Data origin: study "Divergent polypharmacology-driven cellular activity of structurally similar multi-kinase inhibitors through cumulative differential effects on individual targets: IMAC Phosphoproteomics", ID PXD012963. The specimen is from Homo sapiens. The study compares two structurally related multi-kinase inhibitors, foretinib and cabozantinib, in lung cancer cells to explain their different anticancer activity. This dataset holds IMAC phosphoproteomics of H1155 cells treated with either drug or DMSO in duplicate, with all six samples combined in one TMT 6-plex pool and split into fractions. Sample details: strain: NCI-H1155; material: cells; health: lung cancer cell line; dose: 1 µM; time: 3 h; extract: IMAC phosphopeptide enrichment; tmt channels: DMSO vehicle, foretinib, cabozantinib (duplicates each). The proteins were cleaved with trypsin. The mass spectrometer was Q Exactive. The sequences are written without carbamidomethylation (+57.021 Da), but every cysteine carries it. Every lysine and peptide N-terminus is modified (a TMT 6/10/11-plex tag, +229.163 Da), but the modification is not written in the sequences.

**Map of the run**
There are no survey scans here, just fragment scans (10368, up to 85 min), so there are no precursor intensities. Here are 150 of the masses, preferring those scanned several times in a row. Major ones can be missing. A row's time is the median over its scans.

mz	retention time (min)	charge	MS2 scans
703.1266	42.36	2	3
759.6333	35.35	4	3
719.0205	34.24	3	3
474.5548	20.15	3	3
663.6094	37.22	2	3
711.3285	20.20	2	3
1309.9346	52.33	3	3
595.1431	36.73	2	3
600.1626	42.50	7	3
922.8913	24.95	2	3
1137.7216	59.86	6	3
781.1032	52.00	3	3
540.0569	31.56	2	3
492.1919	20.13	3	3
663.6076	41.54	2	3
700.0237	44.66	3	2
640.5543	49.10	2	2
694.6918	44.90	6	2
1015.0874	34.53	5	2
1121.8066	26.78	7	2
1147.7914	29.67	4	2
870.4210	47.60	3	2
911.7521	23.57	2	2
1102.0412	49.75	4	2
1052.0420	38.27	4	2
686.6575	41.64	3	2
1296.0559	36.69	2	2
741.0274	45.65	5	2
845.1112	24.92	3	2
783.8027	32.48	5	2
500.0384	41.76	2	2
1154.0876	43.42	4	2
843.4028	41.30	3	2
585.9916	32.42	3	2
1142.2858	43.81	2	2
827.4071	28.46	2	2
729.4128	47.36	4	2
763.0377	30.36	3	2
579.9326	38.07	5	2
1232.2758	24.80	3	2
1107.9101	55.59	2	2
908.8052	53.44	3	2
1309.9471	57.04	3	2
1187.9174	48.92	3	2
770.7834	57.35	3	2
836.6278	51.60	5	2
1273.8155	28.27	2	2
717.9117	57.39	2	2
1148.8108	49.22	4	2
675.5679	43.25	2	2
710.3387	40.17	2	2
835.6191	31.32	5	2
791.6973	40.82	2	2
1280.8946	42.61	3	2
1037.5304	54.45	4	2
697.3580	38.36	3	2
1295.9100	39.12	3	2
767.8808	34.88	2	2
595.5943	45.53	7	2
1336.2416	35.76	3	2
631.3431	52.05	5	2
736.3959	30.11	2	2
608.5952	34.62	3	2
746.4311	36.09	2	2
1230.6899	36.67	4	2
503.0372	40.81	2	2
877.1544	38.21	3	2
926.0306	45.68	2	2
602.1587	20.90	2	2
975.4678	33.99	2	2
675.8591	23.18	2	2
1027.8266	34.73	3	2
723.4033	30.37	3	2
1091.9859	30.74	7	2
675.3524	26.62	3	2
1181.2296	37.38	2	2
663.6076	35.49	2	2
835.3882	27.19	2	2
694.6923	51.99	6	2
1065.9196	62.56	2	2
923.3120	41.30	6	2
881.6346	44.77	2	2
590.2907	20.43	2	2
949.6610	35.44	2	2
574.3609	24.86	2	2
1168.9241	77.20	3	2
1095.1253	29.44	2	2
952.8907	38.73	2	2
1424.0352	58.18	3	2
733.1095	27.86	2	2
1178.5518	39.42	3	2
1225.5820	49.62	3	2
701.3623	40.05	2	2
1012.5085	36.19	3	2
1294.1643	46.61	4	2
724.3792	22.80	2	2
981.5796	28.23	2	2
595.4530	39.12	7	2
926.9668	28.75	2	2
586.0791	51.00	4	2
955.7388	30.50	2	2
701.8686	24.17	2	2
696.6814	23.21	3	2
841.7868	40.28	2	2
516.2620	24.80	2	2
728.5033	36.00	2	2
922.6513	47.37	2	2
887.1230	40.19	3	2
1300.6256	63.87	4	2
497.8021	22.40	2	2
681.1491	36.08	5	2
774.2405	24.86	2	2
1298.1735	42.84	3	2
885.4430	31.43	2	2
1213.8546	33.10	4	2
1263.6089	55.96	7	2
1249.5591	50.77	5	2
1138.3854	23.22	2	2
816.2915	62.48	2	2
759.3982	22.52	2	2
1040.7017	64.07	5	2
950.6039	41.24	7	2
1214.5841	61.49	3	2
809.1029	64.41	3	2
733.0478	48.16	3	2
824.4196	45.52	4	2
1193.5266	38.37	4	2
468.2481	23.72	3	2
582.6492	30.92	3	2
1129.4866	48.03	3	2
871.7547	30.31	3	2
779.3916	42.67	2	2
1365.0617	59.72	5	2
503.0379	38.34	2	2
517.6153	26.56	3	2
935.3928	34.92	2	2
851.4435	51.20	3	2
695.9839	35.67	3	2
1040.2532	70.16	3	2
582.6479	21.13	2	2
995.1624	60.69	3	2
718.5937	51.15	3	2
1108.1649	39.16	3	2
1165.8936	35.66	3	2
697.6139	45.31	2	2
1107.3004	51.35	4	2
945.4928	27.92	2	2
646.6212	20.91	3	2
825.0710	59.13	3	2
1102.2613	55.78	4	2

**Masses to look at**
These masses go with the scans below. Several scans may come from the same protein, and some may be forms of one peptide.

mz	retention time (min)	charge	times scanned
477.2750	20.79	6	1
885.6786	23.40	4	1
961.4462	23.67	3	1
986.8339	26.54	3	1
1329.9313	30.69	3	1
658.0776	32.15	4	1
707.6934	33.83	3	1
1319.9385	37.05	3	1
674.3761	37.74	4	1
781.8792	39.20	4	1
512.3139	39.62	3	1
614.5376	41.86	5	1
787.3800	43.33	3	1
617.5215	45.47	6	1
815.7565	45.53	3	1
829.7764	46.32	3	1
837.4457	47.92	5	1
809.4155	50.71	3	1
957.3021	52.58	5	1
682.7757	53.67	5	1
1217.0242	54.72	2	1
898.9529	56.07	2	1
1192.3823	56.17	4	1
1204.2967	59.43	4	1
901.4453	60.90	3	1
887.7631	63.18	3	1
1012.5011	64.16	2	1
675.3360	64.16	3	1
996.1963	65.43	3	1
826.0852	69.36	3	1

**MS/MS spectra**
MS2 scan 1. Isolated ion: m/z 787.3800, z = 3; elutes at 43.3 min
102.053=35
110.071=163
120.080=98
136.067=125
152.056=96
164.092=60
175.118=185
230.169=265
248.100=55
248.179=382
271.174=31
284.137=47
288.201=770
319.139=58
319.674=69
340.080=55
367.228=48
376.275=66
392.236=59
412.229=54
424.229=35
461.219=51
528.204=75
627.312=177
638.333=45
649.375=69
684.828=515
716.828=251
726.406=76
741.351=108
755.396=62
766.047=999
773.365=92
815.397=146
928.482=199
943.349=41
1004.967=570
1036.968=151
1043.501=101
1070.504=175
Hits:
#1 SM(+15.99)NLRPEEDDIPWEDLR [90%]
From: N-alpha-acetyltransferase 25, NatB auxiliary subunit (NAA25, Q14CX7)
Annotated peaks:
102.053,E immonium
175.118,y1
230.169,whole tag
271.174,y2-17
288.201,y2
424.229,b5^2
528.204,internal PWED
716.828,b10^2
766.047,prec-64^3
773.365,b11^2
815.397,y6
928.482,y7
1036.968,b15^2
1043.501,y8

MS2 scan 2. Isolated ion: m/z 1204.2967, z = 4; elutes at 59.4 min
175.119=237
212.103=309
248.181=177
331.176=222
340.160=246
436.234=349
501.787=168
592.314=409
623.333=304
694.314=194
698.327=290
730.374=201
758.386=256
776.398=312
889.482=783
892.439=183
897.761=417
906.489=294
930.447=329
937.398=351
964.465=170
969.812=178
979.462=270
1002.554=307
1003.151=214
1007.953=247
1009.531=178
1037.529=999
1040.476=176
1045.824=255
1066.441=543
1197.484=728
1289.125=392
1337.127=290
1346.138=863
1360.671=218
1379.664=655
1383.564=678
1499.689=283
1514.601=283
Hits:
#1 SSTSPSIINEDVIINGHSHEDDNPFAEYMWMENEEEFNR with an M+2 precursor [90%]
From: Polyadenylate-binding protein-interacting protein 2 (PAIP2, Q9BPZ3)
Annotated peaks:
175.119,y1
212.103,internal NP
436.234,y3
592.314,b4
694.314,y5
758.386,b6-18
776.398,b6
889.482,b7
897.761,b23^3
937.398,y7
1045.824,b27^3
1066.441,y8
1197.484,y9
1289.125,b22^2
1337.127,b23-18^2
1346.138,b23^2
1360.671,b11
1383.564,y10
1514.601,y11

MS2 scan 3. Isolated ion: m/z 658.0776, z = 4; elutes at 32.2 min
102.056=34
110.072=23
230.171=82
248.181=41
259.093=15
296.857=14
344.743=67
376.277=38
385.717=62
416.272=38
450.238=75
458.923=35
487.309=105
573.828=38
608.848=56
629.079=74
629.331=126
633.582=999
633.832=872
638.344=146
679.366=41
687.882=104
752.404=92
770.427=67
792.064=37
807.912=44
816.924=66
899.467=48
Hits:
#1 SVAVS(+79.97)DEEEVEEEAERRK [99%]
From: ATPase MORC2 (MORC2, Q9Y6X9)
Annotated peaks:
102.056,E immonium
230.171,whole tag
259.093,internal EE
296.857,y5^3
344.743,y3^2
376.277,y1
416.272,b2
458.923,y9^3
487.309,b3
573.828,y7^2
633.582,prec-98^4
633.832,prec-98^4 isotope
638.344,y8^2
679.366,y9-17^2
687.882,y9^2
752.404,y10^2
770.427,b6-98
807.912,y11-18^2
816.924,y11^2
899.467,b7-98

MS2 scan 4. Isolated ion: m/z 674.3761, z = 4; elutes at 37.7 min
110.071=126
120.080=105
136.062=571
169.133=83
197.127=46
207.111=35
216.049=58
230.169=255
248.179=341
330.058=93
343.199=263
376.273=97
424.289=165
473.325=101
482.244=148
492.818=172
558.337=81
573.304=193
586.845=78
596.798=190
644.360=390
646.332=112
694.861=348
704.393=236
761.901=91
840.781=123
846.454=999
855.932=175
Hits:
#1 DLDKELDEYMHGGKK [99%]
From: Phosphorylated adapter RNA export protein (PHAX, Q9H814)
Annotated peaks:
110.071,H immonium
230.169,whole tag
376.273,y1
424.289,y4^2
492.818,y5^2
558.337,y6^2
573.304,b3
586.845,b6^2
644.360,b7^2
704.393,y8^2
761.901,y9^2
855.932,b10^2

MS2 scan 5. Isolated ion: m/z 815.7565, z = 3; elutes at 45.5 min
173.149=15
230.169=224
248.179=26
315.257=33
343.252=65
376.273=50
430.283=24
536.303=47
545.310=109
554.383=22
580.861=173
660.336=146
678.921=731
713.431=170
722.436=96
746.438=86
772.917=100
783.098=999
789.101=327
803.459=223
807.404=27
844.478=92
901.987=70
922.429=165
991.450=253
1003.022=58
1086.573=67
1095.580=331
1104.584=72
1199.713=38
Hits:
#1 LSDDFDS(+79.97)PVKGPLCK [99%]
From: Remodeling and spacing factor 1 (RSF1, Q96T23)
Annotated peaks:
230.169,whole tag
315.257,a1
343.252,b1
376.273,y1
430.283,b2
536.303,y2
545.310,b3
554.383,internal PVK
580.861,y6^2
660.336,b4
678.921,y8^2
713.431,y9-98^2
746.438,y4
772.917,b10-98^2
783.098,prec-98^3
803.459,y5
807.404,b5
844.478,y11-98^2
901.987,y12-98^2
922.429,b6
991.450,b7-98
1003.022,y14-98^2

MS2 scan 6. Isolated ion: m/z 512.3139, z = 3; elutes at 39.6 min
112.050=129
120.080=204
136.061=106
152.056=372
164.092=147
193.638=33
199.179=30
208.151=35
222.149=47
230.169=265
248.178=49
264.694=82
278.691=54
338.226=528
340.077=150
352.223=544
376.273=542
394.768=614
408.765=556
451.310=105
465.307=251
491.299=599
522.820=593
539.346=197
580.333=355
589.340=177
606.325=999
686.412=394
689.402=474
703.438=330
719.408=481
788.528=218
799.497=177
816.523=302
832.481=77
Hits:
#1 RGLFIIDDK [99%]
From: Peroxiredoxin-1 (PRDX1, Q06830) (or a close relative)
Annotated peaks:
120.080,F immonium
193.638,b1^2
222.149,b2^2
230.169,whole tag
278.691,b3^2
352.223,b4^2
376.273,y1
408.765,b5^2
465.307,b6^2
491.299,y2
522.820,b7^2
539.346,b3-17
580.333,b8^2
606.325,y3
686.412,b4-17
703.438,b4
719.408,y4
788.528,a5
799.497,b5-17
816.523,b5

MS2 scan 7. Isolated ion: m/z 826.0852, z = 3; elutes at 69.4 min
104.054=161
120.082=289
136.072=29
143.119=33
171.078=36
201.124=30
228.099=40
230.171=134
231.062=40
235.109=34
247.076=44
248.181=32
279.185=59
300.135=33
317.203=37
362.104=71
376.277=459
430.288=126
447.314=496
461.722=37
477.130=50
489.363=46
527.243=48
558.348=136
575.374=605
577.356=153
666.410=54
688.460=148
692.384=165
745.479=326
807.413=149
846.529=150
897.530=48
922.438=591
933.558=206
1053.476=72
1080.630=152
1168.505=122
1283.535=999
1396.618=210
Hits:
#1 SIFDDDMDDIFSTGIQAK [99%]
From: WASH complex subunit 2C (WASHC2C, Q9Y4E1)
Annotated peaks:
104.054,M immonium
120.082,F immonium
230.171,whole tag
231.062,internal DD
235.109,internal FS
247.076,internal DM
317.203,b1
362.104,internal DDM
376.277,y1
430.288,b2
447.314,y2
477.130,internal DDDM
558.348,y3-17
575.374,y3
577.356,b3
688.460,y4
692.384,b4
745.479,y5
807.413,b5
846.529,y6
922.438,b6
933.558,y7
1053.476,b7
1080.630,y8
1168.505,b8
1283.535,b9
1396.618,b10

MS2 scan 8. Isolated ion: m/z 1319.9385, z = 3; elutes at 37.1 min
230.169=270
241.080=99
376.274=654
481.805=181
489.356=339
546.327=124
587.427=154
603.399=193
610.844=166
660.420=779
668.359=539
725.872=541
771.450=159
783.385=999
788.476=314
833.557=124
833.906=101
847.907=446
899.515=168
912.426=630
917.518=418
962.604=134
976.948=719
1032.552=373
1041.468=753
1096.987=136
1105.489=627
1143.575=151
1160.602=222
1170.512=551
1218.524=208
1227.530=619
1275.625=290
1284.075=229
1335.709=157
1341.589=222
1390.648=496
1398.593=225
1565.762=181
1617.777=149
Hits:
#1 KFVEEEDDDEEEEEENLDDQDEQGNLK with an M+1 precursor [99%]
From: Transcription elongation factor SPT6 (SUPT6H, Q7KZ85)
Annotated peaks:
230.169,whole tag
376.274,y1
481.805,b4^2
489.356,y2
546.327,b5^2
587.427,b1
603.399,y3
610.844,b6^2
660.420,y4
668.359,b7^2
725.872,b8^2
771.450,y5-17
783.385,b9^2
788.476,y5
833.557,b3
847.907,b10^2
899.515,y6-18
912.426,b11^2
917.518,y6
962.604,b4
976.948,b12^2
1032.552,y7
1041.468,b13^2
1096.987,b14-18^2
1143.575,y8-17
1160.602,y8
1170.512,b15^2
1218.524,b16-18^2
1227.530,b16^2
1275.625,y9
1284.075,b17^2
1335.709,b7
1341.589,b18^2
1390.648,y10
1565.762,b9
1617.777,y12

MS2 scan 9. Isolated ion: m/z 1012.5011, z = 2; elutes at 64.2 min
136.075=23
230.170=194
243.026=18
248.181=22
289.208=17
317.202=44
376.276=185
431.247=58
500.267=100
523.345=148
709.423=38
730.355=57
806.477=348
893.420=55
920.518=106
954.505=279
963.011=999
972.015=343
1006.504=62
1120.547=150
Hits:
#1 SNS(+79.97)TEYLNPWFK [90%]
#2 SNST(+79.97)EYLNPWFK [5%]
Positional isomers that this scan does not fully resolve.
From: Isoform 2 of Disintegrin and metalloproteinase domain-containing protein 22 (ADAM22, Q9P0K1-2)
Annotated peaks, taking the likeliest candidate:
136.075,Y immonium
230.170,whole tag
289.208,a1
317.202,b1
376.276,y1
431.247,b2
500.267,b3-98
523.345,y2
709.423,y3
730.355,b5-98
806.477,y4
893.420,b6-98
920.518,y5
1006.504,b7-98
1120.547,b8-98

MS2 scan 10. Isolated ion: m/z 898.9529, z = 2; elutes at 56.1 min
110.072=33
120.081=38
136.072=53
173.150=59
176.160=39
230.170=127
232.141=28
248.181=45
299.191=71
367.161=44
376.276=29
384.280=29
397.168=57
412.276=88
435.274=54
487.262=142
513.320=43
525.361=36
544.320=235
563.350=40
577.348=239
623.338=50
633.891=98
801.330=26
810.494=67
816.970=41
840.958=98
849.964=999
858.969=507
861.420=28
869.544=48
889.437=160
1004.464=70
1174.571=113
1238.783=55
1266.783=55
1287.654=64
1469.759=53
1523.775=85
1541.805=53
Hits:
#1 S(+79.97)LLGIDTEDAIQGR [99%]
From: Centromere protein F (CENPF, P49454)
Annotated peaks:
230.170,whole tag
232.141,y2
397.168,b1
412.276,b2-98
525.361,b3-98
544.320,y5
623.338,b3
810.494,b6-98
849.964,prec-98^2
889.437,y8
1004.464,y9
1174.571,y11
1287.654,y12

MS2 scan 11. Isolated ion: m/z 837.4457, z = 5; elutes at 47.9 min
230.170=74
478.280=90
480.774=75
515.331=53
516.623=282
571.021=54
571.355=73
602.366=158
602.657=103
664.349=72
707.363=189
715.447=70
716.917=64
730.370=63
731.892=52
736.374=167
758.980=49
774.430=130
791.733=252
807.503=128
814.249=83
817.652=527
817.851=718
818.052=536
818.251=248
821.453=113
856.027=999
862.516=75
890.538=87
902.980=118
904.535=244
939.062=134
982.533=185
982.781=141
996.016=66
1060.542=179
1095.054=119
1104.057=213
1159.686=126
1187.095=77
Hits:
#1 EEKDKDDQEWESPS(+79.97)PPKPTVFISGVIAR with an M+2 precursor [98%]
From: Death-associated protein 1 (DAP, P51397)
Annotated peaks:
230.170,whole tag
478.280,b6^3
480.774,b4^2
515.331,y5
516.623,b7^3
571.021,y14^3
571.355,y14^3 isotope
602.366,y6
664.349,b10^3
707.363,b11^3
715.447,y7
716.917,b6^2
736.374,b12^3
758.980,y12^2
774.430,b7^2
807.503,y13^2
856.027,y14^2
862.516,y8
890.538,y15-98^2
902.980,b9^2
939.062,y16-98^2
996.016,b10^2
1060.542,b11^2
1095.054,b12-18^2
1104.057,b12^2
1159.686,y11
1187.095,b14-98^2

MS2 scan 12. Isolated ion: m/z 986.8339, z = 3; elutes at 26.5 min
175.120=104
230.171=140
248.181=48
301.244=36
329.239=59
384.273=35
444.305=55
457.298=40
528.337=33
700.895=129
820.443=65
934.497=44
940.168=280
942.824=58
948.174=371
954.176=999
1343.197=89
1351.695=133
Hits:
#1 VQAYEEPSVASS(+79.97)PNGKESDLRR with an M+1 precursor [65%]
#2 VQAYEEPS(+79.97)VASSPNGKESDLRR with an M+1 precursor [10%]
#3 VQAYEEPSVAS(+79.97)SPNGKESDLRR with an M+1 precursor [10%]
Positional isomers that this scan does not fully resolve.
From: Ribonucleases P/MRP protein subunit POP1 (POP1, Q99575)
Annotated peaks, taking the likeliest candidate:
175.120,y1
230.171,whole tag
301.244,a1
329.239,b1
444.305,y3
457.298,b2
528.337,b3
700.895,y10^2
820.443,b5
1343.197,b21-98^2

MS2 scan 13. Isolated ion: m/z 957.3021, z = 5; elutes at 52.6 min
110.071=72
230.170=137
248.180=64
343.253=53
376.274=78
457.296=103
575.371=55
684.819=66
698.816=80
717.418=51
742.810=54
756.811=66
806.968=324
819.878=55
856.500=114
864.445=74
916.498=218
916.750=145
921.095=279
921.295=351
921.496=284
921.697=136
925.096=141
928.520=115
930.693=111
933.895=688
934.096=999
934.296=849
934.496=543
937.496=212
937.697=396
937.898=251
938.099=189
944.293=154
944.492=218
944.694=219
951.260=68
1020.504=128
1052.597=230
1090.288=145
Hits:
#1 INPYM(+15.99)SS(+79.97)PCHIEMILTEKEQIVPKPEEEVAQK with an M+2 precursor [65%]
#2 INPYM(+15.99)S(+79.97)SPCHIEMILTEKEQIVPKPEEEVAQK with an M+2 precursor [20%]
Positional isomers that this scan does not fully resolve.
From: Large ribosomal subunit protein uL22 (RPL17, P18621)
Annotated peaks, taking the likeliest candidate:
110.071,H immonium
230.170,whole tag
343.253,b1
376.274,y1
457.296,b2
575.371,y3
717.418,b4
756.811,b10^2
806.968,y10^2
856.500,y11^2
864.445,b5
1020.504,b7-98
1052.597,y21^3
1090.288,y22^3

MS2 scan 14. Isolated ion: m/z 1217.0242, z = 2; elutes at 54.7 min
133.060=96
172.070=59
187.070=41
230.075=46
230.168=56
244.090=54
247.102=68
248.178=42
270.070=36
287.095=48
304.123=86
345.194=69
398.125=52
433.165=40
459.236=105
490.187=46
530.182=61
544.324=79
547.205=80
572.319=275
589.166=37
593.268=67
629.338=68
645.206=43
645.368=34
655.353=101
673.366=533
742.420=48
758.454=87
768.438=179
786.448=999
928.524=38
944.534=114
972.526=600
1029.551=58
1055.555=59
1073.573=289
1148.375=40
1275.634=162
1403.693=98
Hits:
#1 DNLTLWTS(+79.97)DQQDEEAGEGN with an M+2 precursor [85%]
#2 anything else [15%]
From: 14-3-3 protein eta (YWHAH, Q04917)
Annotated peaks:
133.060,y1
172.070,y2-18
187.070,internal GE
230.168,whole tag
244.090,internal DQ
345.194,b1
459.236,b2
544.324,a3
572.319,b3
645.368,a4
655.353,b4-18
673.366,b4
758.454,a5
768.438,b5-18
786.448,b5
944.534,a6
972.526,b6
1055.555,b7-18
1073.573,b7

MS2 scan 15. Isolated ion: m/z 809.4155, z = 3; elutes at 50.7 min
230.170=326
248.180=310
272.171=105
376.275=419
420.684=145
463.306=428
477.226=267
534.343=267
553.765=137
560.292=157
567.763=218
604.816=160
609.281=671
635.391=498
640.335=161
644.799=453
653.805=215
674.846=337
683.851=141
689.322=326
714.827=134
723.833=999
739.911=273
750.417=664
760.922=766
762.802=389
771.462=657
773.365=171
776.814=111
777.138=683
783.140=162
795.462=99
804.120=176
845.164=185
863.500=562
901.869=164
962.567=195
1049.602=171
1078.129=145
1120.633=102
Hits:
#1 RSSMS(+79.97)LYTAASVIDTASK [55%]
#2 RS(+79.97)SMSLYTAASVIDTASK [20%]
#3 RSS(+79.97)MSLYTAASVIDTASK [15%]
#4 RSSMSLYT(+79.97)AASVIDTASK [5%]
Positional isomers that this scan does not fully resolve.
From: Rho guanine nucleotide exchange factor 17 (ARHGEF17, Q96PE2)
Annotated peaks, taking the likeliest candidate:
230.170,whole tag
376.275,y1
420.684,b5-18^2
463.306,y2
477.226,b6-18^2
534.343,y3
567.763,b7^2
604.816,b9-98^2
609.281,b8-18^2
635.391,y4
640.335,b10-98^2
644.799,b9-18^2
653.805,b9^2
683.851,b11-98^2
689.322,b10^2
723.833,b11-18^2
750.417,y5
773.365,b12-18^2
863.500,y6
962.567,y7
1049.602,y8
1120.633,y9

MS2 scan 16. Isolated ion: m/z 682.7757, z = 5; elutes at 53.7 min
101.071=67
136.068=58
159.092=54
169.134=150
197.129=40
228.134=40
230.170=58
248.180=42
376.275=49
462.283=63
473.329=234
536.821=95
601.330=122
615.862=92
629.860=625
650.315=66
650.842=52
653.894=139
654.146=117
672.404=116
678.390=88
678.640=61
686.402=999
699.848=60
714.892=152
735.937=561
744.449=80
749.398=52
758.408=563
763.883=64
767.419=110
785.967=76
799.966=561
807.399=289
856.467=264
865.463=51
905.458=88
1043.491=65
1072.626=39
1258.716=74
Hits:
#1 LIRPEYAWIVQPVSGAVYDRPGAS(+79.97)PK with an M+2 precursor [90%]
From: Nuclear pore complex protein Nup160 (NUP160, Q12769)
Annotated peaks:
101.071,Q immonium
159.092,W immonium
169.134,internal PV-28
197.129,internal PV
228.134,internal VQ
230.170,whole tag
376.275,y1
462.283,y7-98^2
473.329,y2
536.821,b7^2
601.330,y9-98^2
629.860,b8^2
650.315,y9^2
686.402,b9^2
699.848,y10^2
714.892,y12-98^2
735.937,b10^2
758.408,y13-98^2
763.883,y12^2
799.966,b11^2
807.399,y13^2
856.467,y15-98^2
905.458,y15^2
1072.626,b7
1258.716,b8

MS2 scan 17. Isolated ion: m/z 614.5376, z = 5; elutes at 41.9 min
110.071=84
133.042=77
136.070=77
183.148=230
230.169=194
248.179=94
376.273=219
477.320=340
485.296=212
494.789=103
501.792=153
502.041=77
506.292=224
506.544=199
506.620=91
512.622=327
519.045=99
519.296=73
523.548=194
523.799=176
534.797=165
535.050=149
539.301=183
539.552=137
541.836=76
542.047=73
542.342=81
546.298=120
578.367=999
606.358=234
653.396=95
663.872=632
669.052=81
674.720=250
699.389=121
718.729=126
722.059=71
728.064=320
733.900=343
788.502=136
Hits:
#1 LREVIEIEDAS(+79.97)PTKCPITTK with an M+1 precursor [95%]
From: Transcriptional regulator ATRX (ATRX, P46100)
Annotated peaks:
133.042,C(cam) immonium
230.169,whole tag
376.273,y1
477.320,y2
485.296,b6^2
541.836,b7^2
542.342,b7^2 isotope
578.367,y3
606.358,b8^2
653.396,y7^2
663.872,b9^2
699.389,b10^2
733.900,b11-98^2
788.502,y5

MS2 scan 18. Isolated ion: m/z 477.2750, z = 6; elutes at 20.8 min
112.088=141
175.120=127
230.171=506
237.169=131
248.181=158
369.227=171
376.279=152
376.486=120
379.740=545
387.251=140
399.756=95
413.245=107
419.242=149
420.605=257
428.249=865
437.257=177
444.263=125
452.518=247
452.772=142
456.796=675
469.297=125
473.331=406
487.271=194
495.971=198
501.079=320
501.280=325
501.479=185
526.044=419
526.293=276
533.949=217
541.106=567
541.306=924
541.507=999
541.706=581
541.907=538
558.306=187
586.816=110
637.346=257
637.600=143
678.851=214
Hits:
#1 KADKESRPENEEERPK [90%]
From: Protein XRP2 (RP2, O75695)
Annotated peaks:
112.088,R-17 immonium
230.171,whole tag
237.169,y2^2
376.279,y1
379.740,y4^2
387.251,b3^2
420.605,b5^3
444.263,y5^2
473.331,y2
533.949,y11^3
678.851,y9^2

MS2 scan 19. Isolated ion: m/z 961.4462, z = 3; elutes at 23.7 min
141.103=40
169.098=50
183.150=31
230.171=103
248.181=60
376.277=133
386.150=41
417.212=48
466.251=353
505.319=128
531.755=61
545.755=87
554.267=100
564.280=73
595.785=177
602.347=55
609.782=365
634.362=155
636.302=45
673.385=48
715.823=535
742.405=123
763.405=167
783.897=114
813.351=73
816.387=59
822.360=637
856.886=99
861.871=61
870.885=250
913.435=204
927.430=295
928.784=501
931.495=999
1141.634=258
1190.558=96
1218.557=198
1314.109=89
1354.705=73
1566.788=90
Hits:
#1 RSEACPCQPDSGS(+79.97)PLPAEEEK [95%]
From: Protein scribble homolog (SCRIB, Q14160)
Annotated peaks:
141.103,internal PA-28
169.098,internal PA
230.171,whole tag
376.277,y1
386.150,internal PCQ
417.212,b5^2
466.251,y6^2
505.319,y2
545.755,b7^2
602.347,b3
609.782,b8^2
634.362,y3
673.385,b4
715.823,b10^2
763.405,y4
783.897,y13-98^2
816.387,b5-17
822.360,b13-98^2
870.885,b14-98^2
913.435,b6-17
927.430,b15-98^2
928.784,prec-98^3
931.495,y6
1141.634,y8
1190.558,a8
1218.557,b8
1354.705,y11-98
1566.788,y13-98

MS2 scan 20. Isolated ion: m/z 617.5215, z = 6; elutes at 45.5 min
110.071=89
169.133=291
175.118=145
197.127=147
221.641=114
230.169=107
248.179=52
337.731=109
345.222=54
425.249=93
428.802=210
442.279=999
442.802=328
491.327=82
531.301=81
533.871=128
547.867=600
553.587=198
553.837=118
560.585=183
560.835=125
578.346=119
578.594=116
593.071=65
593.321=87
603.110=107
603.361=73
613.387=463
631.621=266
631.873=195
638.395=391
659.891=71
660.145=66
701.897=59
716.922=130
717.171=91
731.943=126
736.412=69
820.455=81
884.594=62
Hits:
#1 SKPIPIMPAS(+79.97)PQKGHAVNLLDVPVPVAR with an M+1 precursor [45%]
#2 SKPIPIMPAS(+79.97)PQKGHAVN(+0.98)LLDVPVPVAR [30%]
#3 SKPIPIMPAS(+79.97)PQ(+0.98)KGHAVNLLDVPVPVAR [10%]
The 1 Da shift has two readings: isotope or deamidation.
From: Dynamin-1-like protein (DNM1L, O00429)
Annotated peaks, taking the likeliest candidate:
110.071,H immonium
169.133,internal VP-28
175.118,y1
197.127,internal VP
221.641,y4^2
230.169,whole tag
337.731,b2^2
345.222,y3
425.249,y4-17
442.279,y4
442.802,b4^2
491.327,b5^2
547.867,b6^2
613.387,b7^2
638.395,y6
731.943,b10-98^2
820.455,b11-18^2
884.594,b4

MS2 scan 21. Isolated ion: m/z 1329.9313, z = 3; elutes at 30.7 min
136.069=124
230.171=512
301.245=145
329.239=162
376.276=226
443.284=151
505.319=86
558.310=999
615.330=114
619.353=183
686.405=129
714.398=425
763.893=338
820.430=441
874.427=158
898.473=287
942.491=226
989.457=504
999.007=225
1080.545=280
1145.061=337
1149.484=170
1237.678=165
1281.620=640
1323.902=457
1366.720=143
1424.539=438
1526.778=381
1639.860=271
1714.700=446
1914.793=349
Hits:
#1 VNDGVCDCCDGTDEYNSGVICENTCKEK with an M+2 precursor [99%]
From: Glucosidase 2 subunit beta (PRKCSH, P14314)
Annotated peaks:
230.171,whole tag
301.245,a1
329.239,b1
376.276,y1
443.284,b2
505.319,y2
558.310,b3
615.330,b4
619.353,y6^2
686.405,a5
714.398,b5
763.893,y8^2
820.430,y9^2
874.427,b6
898.473,y11^2
989.457,b7
999.007,y13^2
1080.545,y14^2
1145.061,y15^2
1149.484,b8
1237.678,y6
1281.620,y18^2
1366.720,y7
1424.539,b10
1526.778,y8
1639.860,y9

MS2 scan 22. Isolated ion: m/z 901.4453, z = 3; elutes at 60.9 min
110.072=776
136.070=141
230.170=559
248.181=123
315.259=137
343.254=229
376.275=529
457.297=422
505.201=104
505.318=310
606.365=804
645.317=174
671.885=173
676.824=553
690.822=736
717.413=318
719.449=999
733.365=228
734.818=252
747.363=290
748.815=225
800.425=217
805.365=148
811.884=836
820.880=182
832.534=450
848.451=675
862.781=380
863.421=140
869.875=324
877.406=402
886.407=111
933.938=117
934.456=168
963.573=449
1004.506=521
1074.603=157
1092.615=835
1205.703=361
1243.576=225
Hits:
#1 INPYMSS(+79.97)PCHIEMILTEK with an M+1 precursor [85%]
#2 INPYMS(+79.97)SPCHIEMILTEK with an M+1 precursor [10%]
Positional isomers that this scan does not fully resolve.
From: Large ribosomal subunit protein uL22 (RPL17, P18621)
Annotated peaks, taking the likeliest candidate:
110.072,H immonium
230.170,whole tag
315.259,a1
343.254,b1
376.275,y1
457.297,b2
505.318,y2
606.365,y3
671.885,y9^2
717.413,b4
719.449,y4
748.815,b10^2
800.425,y11^2
805.365,b11^2
832.534,y5
848.451,b5
869.875,b12^2
886.407,b13-98^2
963.573,y6
1004.506,b7-98
1074.603,y7-18
1092.615,y7
1205.703,y8

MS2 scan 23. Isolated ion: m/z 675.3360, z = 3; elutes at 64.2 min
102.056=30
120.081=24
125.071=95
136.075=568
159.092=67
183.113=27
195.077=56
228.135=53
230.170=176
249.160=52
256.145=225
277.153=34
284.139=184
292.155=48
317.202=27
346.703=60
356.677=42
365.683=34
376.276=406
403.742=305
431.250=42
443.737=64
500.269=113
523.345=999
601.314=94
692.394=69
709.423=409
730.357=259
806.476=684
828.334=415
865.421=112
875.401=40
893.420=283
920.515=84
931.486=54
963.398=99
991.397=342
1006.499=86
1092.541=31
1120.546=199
Same neutral mass as scan 9, at another charge and at about the same time. Shared peaks include that scan's b1, y1, y2, y3, y4 and y5.
Hits:
#1 SNS(+79.97)TEYLNPWFK [85%]
#2 SNST(+79.97)EYLNPWFK [15%]
Positional isomers that this scan does not fully resolve.
From: Isoform 2 of Disintegrin and metalloproteinase domain-containing protein 22 (ADAM22, Q9P0K1-2)
Annotated peaks, taking the likeliest candidate:
102.056,E immonium
120.081,F immonium
136.075,Y immonium
159.092,W immonium
228.135,internal LN
230.170,whole tag
249.160,internal YL-28
256.145,internal PW-28
277.153,internal YL
284.139,internal PW
317.202,b1
346.703,y3-17^2
376.276,y1
403.742,y4^2
500.269,b3-98
523.345,y2
601.314,b4-98
692.394,y3-17
709.423,y3
730.357,b5-98
806.476,y4
828.334,b5
893.420,b6-98
920.515,y5
963.398,a6
991.397,b6
1006.499,b7-98
1120.546,b8-98

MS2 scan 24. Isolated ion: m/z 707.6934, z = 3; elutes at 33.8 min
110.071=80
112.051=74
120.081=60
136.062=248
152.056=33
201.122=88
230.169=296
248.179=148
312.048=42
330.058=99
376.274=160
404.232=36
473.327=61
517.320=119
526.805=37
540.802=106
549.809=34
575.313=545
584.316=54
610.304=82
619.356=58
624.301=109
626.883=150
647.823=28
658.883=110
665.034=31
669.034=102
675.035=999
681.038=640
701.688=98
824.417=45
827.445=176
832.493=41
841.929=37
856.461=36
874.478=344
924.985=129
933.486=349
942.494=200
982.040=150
Hits:
#1 SSLYFPRS(+79.97)PSANEK [99%]
From: F-BAR and double SH3 domains protein 2 (FCHSD2, O94868)
Annotated peaks:
120.081,F immonium
201.122,internal SL
230.169,whole tag
376.274,y1
404.232,b2
517.320,b3
540.802,b7^2
575.313,b8-98^2
619.356,y3
624.301,b8^2
647.823,y9^2
675.035,prec-98^3
701.688,prec-18^3
824.417,b13-98^2
827.445,b5
856.461,y6-18
874.478,y6

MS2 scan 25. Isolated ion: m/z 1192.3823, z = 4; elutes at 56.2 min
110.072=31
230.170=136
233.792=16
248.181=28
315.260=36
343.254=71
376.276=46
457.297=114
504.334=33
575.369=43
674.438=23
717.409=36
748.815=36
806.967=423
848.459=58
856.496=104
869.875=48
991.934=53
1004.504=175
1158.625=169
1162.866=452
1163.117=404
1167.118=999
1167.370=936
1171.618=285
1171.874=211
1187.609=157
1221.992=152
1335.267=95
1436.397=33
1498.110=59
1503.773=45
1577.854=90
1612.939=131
Hits:
#1 INPYMSS(+79.97)PCHIEMILTEKEQIVPKPEEEVAQK with an M+2 precursor [70%]
#2 INPYMS(+79.97)SPCHIEMILTEKEQIVPKPEEEVAQK with an M+2 precursor [25%]
Positional isomers that this scan does not fully resolve.
From: Large ribosomal subunit protein uL22 (RPL17, P18621)
Annotated peaks, taking the likeliest candidate:
110.072,H immonium
230.170,whole tag
315.260,a1
343.254,b1
376.276,y1
457.297,b2
504.334,y2
575.369,y3
674.438,y4
717.409,b4
748.815,b10^2
806.967,y10^2
848.459,b5
856.496,y11^2
869.875,b12^2
991.934,b14^2
1004.504,b7-98
1158.625,y8
1167.370,prec-98^4
1187.609,prec-17^4
1335.267,y17^2
1612.939,y10

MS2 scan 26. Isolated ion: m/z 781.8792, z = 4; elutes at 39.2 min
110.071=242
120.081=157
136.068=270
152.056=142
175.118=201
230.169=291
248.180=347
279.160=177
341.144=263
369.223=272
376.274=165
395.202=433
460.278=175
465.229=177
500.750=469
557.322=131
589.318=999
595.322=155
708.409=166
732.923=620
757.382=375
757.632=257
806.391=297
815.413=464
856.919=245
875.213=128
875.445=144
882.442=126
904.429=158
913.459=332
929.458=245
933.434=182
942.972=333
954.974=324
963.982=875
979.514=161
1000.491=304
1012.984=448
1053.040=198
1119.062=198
Hits:
#1 MVEPENAVTITPLRPEDDYS(+79.97)PRER with an M+1 precursor [99%]
From: Protein scribble homolog (SCRIB, Q14160)
Annotated peaks:
175.118,y1
230.169,whole tag
279.160,y4^2
341.144,internal PEN
395.202,y6-98^2
460.278,b2
589.318,b3
806.391,y13-98^2
815.413,b5
856.919,y14-98^2
904.429,y7-98
913.459,y15-98^2
929.458,b6
963.982,y16-98^2
1000.491,b7
1012.984,y16^2
1053.040,b17-17^2
1119.062,b18^2

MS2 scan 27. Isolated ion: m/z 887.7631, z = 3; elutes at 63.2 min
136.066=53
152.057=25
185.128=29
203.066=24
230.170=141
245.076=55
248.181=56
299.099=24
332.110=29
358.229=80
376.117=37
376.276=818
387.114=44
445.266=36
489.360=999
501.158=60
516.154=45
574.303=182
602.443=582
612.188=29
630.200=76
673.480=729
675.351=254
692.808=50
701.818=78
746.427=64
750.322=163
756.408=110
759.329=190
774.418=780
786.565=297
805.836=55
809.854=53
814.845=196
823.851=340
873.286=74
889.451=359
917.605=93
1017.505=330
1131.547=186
Hits:
#1 QSETVDQNSDS(+79.97)DEMLAILK [65%]
#2 QSETVDQNS(+79.97)DSDEMLAILK [30%]
Positional isomers that this scan does not fully resolve.
From: Transcriptional regulator ATRX (ATRX, P46100)
Annotated peaks, taking the likeliest candidate:
185.128,internal LA
203.066,internal SD
230.170,whole tag
245.076,internal DE
358.229,b1
376.117,internal DEM
376.276,y1
489.360,y2
574.303,b3
602.443,y3
673.480,y4
675.351,b4
746.427,a5
756.408,b5-18
774.418,b5
786.565,y5
889.451,b6
917.605,y6
1017.505,b7
1131.547,b8

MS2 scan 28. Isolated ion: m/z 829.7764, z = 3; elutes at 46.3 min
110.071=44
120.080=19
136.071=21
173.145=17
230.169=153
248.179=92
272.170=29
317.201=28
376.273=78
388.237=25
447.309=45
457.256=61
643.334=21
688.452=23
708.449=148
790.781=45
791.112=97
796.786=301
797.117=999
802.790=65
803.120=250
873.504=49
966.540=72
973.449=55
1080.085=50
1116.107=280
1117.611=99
Hits:
#1 SAS(+79.97)WGSADQLKEQIAK with an M+1 precursor [98%]
From: Glucocorticoid-induced transcript 1 protein (GLCCI1, Q86VQ1)
Annotated peaks:
230.169,whole tag
317.201,b1
376.273,y1
388.237,b2
447.309,y2
457.256,b3-98
643.334,b4-98
688.452,y4
708.449,y8^2
796.786,prec-98^3
797.117,prec-98^3 isotope
873.504,y12^2
966.540,y13^2
973.449,b8-98

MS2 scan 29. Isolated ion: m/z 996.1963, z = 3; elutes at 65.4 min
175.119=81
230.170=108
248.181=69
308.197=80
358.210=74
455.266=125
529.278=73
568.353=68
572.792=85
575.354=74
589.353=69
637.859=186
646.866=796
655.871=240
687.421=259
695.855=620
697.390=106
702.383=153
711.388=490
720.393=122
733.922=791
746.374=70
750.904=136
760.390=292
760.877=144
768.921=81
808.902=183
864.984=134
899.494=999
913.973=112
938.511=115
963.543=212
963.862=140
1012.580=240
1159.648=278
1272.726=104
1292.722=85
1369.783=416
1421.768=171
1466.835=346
Hits:
#1 S(+79.97)SKSFSLDEPPLFIPDNIATIR with an M+1 precursor [35%]
#2 SSKS(+79.97)FSLDEPPLFIPDNIATIR with an M+1 precursor [20%]
#3 SS(+79.97)KSFSLDEPPLFIPDNIATIR with an M+1 precursor [15%]
#4 SSKSFS(+79.97)LDEPPLFIPDNIATIR with an M+1 precursor [15%]
Positional isomers that this scan does not fully resolve.
From: PHD finger protein 3 (PHF3, Q92576)
Annotated peaks, taking the likeliest candidate:
175.119,y1
230.170,whole tag
308.197,internal PPL
358.210,internal PLF
455.266,internal PPLF
529.278,b5-18^2
568.353,internal PPLFI
572.792,b6-18^2
589.353,b7-98^2
646.866,b8-98^2
687.421,y6
695.855,b8^2
711.388,b9-98^2
733.922,y13^2
808.902,b10^2
864.984,b12-98^2
899.494,y8
913.973,b12^2
938.511,b13-98^2
1012.580,y9
1159.648,y10
1272.726,y11
1292.722,b8-98
1369.783,y12
1421.768,b9-98
1466.835,y13

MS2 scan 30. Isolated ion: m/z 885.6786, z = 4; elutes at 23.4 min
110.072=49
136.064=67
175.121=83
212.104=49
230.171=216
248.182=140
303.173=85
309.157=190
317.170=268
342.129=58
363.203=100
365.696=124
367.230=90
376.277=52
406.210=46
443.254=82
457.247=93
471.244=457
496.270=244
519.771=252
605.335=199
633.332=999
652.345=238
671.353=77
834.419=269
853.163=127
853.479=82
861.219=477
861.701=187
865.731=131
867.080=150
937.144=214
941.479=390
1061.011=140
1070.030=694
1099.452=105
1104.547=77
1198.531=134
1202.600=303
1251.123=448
Hits:
#1 HEHPPNPPVS(+79.97)PGKTVNDVNSNNNMSYR [90%]
From: Activating transcription factor 7-interacting protein 1 (ATF7IP, Q6VMQ6)
Annotated peaks:
110.072,H immonium
175.121,y1
212.104,internal PN
230.171,whole tag
309.157,internal PPN
317.170,b3^2
365.696,b4^2
367.230,b1
406.210,internal PPNP
471.244,b6^2
496.270,b2
519.771,b7^2
605.335,a3
633.332,b3
652.345,b10-98^2
867.080,y21^3
941.479,b6
1070.030,y17^2
1099.452,y9
1104.547,y18-98^2
1198.531,y10
1202.600,y20-98^2
1251.123,y21-98^2

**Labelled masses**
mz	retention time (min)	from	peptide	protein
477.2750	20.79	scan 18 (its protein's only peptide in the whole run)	KADKESRPENEEERPK	RP2 (rests on one peptide)
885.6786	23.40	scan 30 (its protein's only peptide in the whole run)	HEHPPNPPVS(+79.97)PGKTVNDVNSNNNMSYR	ATF7IP (rests on one peptide)
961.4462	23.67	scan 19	RSEACPCQPDSGS(+79.97)PLPAEEEK	SCRIB
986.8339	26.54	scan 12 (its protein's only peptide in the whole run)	VQAYEEPSVASS(+79.97)PNGKESDLRR with an M+1 precursor (site uncertain)	POP1 (rests on one peptide)
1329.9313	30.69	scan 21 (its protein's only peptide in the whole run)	VNDGVCDCCDGTDEYNSGVICENTCKEK with an M+2 precursor	PRKCSH (rests on one peptide)
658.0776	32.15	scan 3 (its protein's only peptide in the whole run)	SVAVS(+79.97)DEEEVEEEAERRK	MORC2 (rests on one peptide)
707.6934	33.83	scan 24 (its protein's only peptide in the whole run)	SSLYFPRS(+79.97)PSANEK	FCHSD2 (rests on one peptide)
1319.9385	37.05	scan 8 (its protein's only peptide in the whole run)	KFVEEEDDDEEEEEENLDDQDEQGNLK with an M+1 precursor	SUPT6H (rests on one peptide)
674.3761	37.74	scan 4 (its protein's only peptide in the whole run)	DLDKELDEYMHGGKK	PHAX (rests on one peptide)
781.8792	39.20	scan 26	MVEPENAVTITPLRPEDDYS(+79.97)PRER with an M+1 precursor	SCRIB
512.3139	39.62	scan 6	RGLFIIDDK	PRDX1 (or a close relative)
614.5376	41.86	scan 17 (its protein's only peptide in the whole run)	LREVIEIEDAS(+79.97)PTKCPITTK with an M+1 precursor	ATRX (rests on one peptide)
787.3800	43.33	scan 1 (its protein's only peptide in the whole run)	SM(+15.99)NLRPEEDDIPWEDLR	NAA25 (rests on one peptide)
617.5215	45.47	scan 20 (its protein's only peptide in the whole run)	SKPIPIMPAS(+79.97)PQKGHAVNLLDVPVPVAR with an M+1 precursor (uncertain)	DNM1L (rests on one peptide)
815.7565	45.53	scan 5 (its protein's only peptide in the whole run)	LSDDFDS(+79.97)PVKGPLCK	RSF1 (rests on one peptide)
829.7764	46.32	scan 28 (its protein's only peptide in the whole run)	SAS(+79.97)WGSADQLKEQIAK with an M+1 precursor	GLCCI1 (rests on one peptide)
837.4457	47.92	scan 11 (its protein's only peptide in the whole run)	EEKDKDDQEWESPS(+79.97)PPKPTVFISGVIAR with an M+2 precursor	DAP (rests on one peptide)
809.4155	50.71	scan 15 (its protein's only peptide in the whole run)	RSSMS(+79.97)LYTAASVIDTASK (site uncertain)	ARHGEF17 (rests on one peptide)
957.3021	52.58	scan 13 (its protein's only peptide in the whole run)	INPYM(+15.99)SS(+79.97)PCHIEMILTEKEQIVPKPEEEVAQK with an M+2 precursor (site uncertain)	RPL17 (rests on one peptide)
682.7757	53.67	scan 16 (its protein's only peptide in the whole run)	LIRPEYAWIVQPVSGAVYDRPGAS(+79.97)PK with an M+2 precursor	NUP160 (rests on one peptide)
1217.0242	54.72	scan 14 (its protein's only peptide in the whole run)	DNLTLWTS(+79.97)DQQDEEAGEGN with an M+2 precursor	YWHAH (rests on one peptide)
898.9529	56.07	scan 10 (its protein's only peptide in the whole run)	S(+79.97)LLGIDTEDAIQGR	CENPF (rests on one peptide)
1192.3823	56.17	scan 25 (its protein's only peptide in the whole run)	INPYMSS(+79.97)PCHIEMILTEKEQIVPKPEEEVAQK with an M+2 precursor (site uncertain)	RPL17 (rests on one peptide)
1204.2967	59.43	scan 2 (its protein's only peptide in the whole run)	SSTSPSIINEDVIINGHSHEDDNPFAEYMWMENEEEFNR with an M+2 precursor	PAIP2 (rests on one peptide)
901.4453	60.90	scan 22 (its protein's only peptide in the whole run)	INPYMSS(+79.97)PCHIEMILTEK with an M+1 precursor (site uncertain)	RPL17 (rests on one peptide)
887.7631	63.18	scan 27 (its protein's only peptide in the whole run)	QSETVDQNSDS(+79.97)DEMLAILK (site uncertain)	ATRX (rests on one peptide)
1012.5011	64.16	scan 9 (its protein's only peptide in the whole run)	SNS(+79.97)TEYLNPWFK (site uncertain)	ADAM22 (rests on one peptide)
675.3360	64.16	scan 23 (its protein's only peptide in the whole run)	SNS(+79.97)TEYLNPWFK (site uncertain)	ADAM22 (rests on one peptide)
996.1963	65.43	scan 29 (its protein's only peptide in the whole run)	S(+79.97)SKSFSLDEPPLFIPDNIATIR with an M+1 precursor (site uncertain)	PHF3 (rests on one peptide)
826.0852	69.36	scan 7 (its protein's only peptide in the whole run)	SIFDDDMDDIFSTGIQAK	WASHC2C (rests on one peptide)

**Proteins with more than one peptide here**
- Scans 13, 22 and 25: 2 peptides of Large ribosomal subunit protein uL22 (RPL17, P18621). These scans cover residues 136-167 of its 184 residues.
- Scans 17 and 27: 2 peptides of Transcriptional regulator ATRX (ATRX, P46100). These scans cover residues 721-739 and 1517-1536 of its 2492 residues.
- Scans 19 and 26: 2 peptides of Protein scribble homolog (SCRIB, Q14160). These scans cover residues 492-512 and 816-839 of its 1655 residues.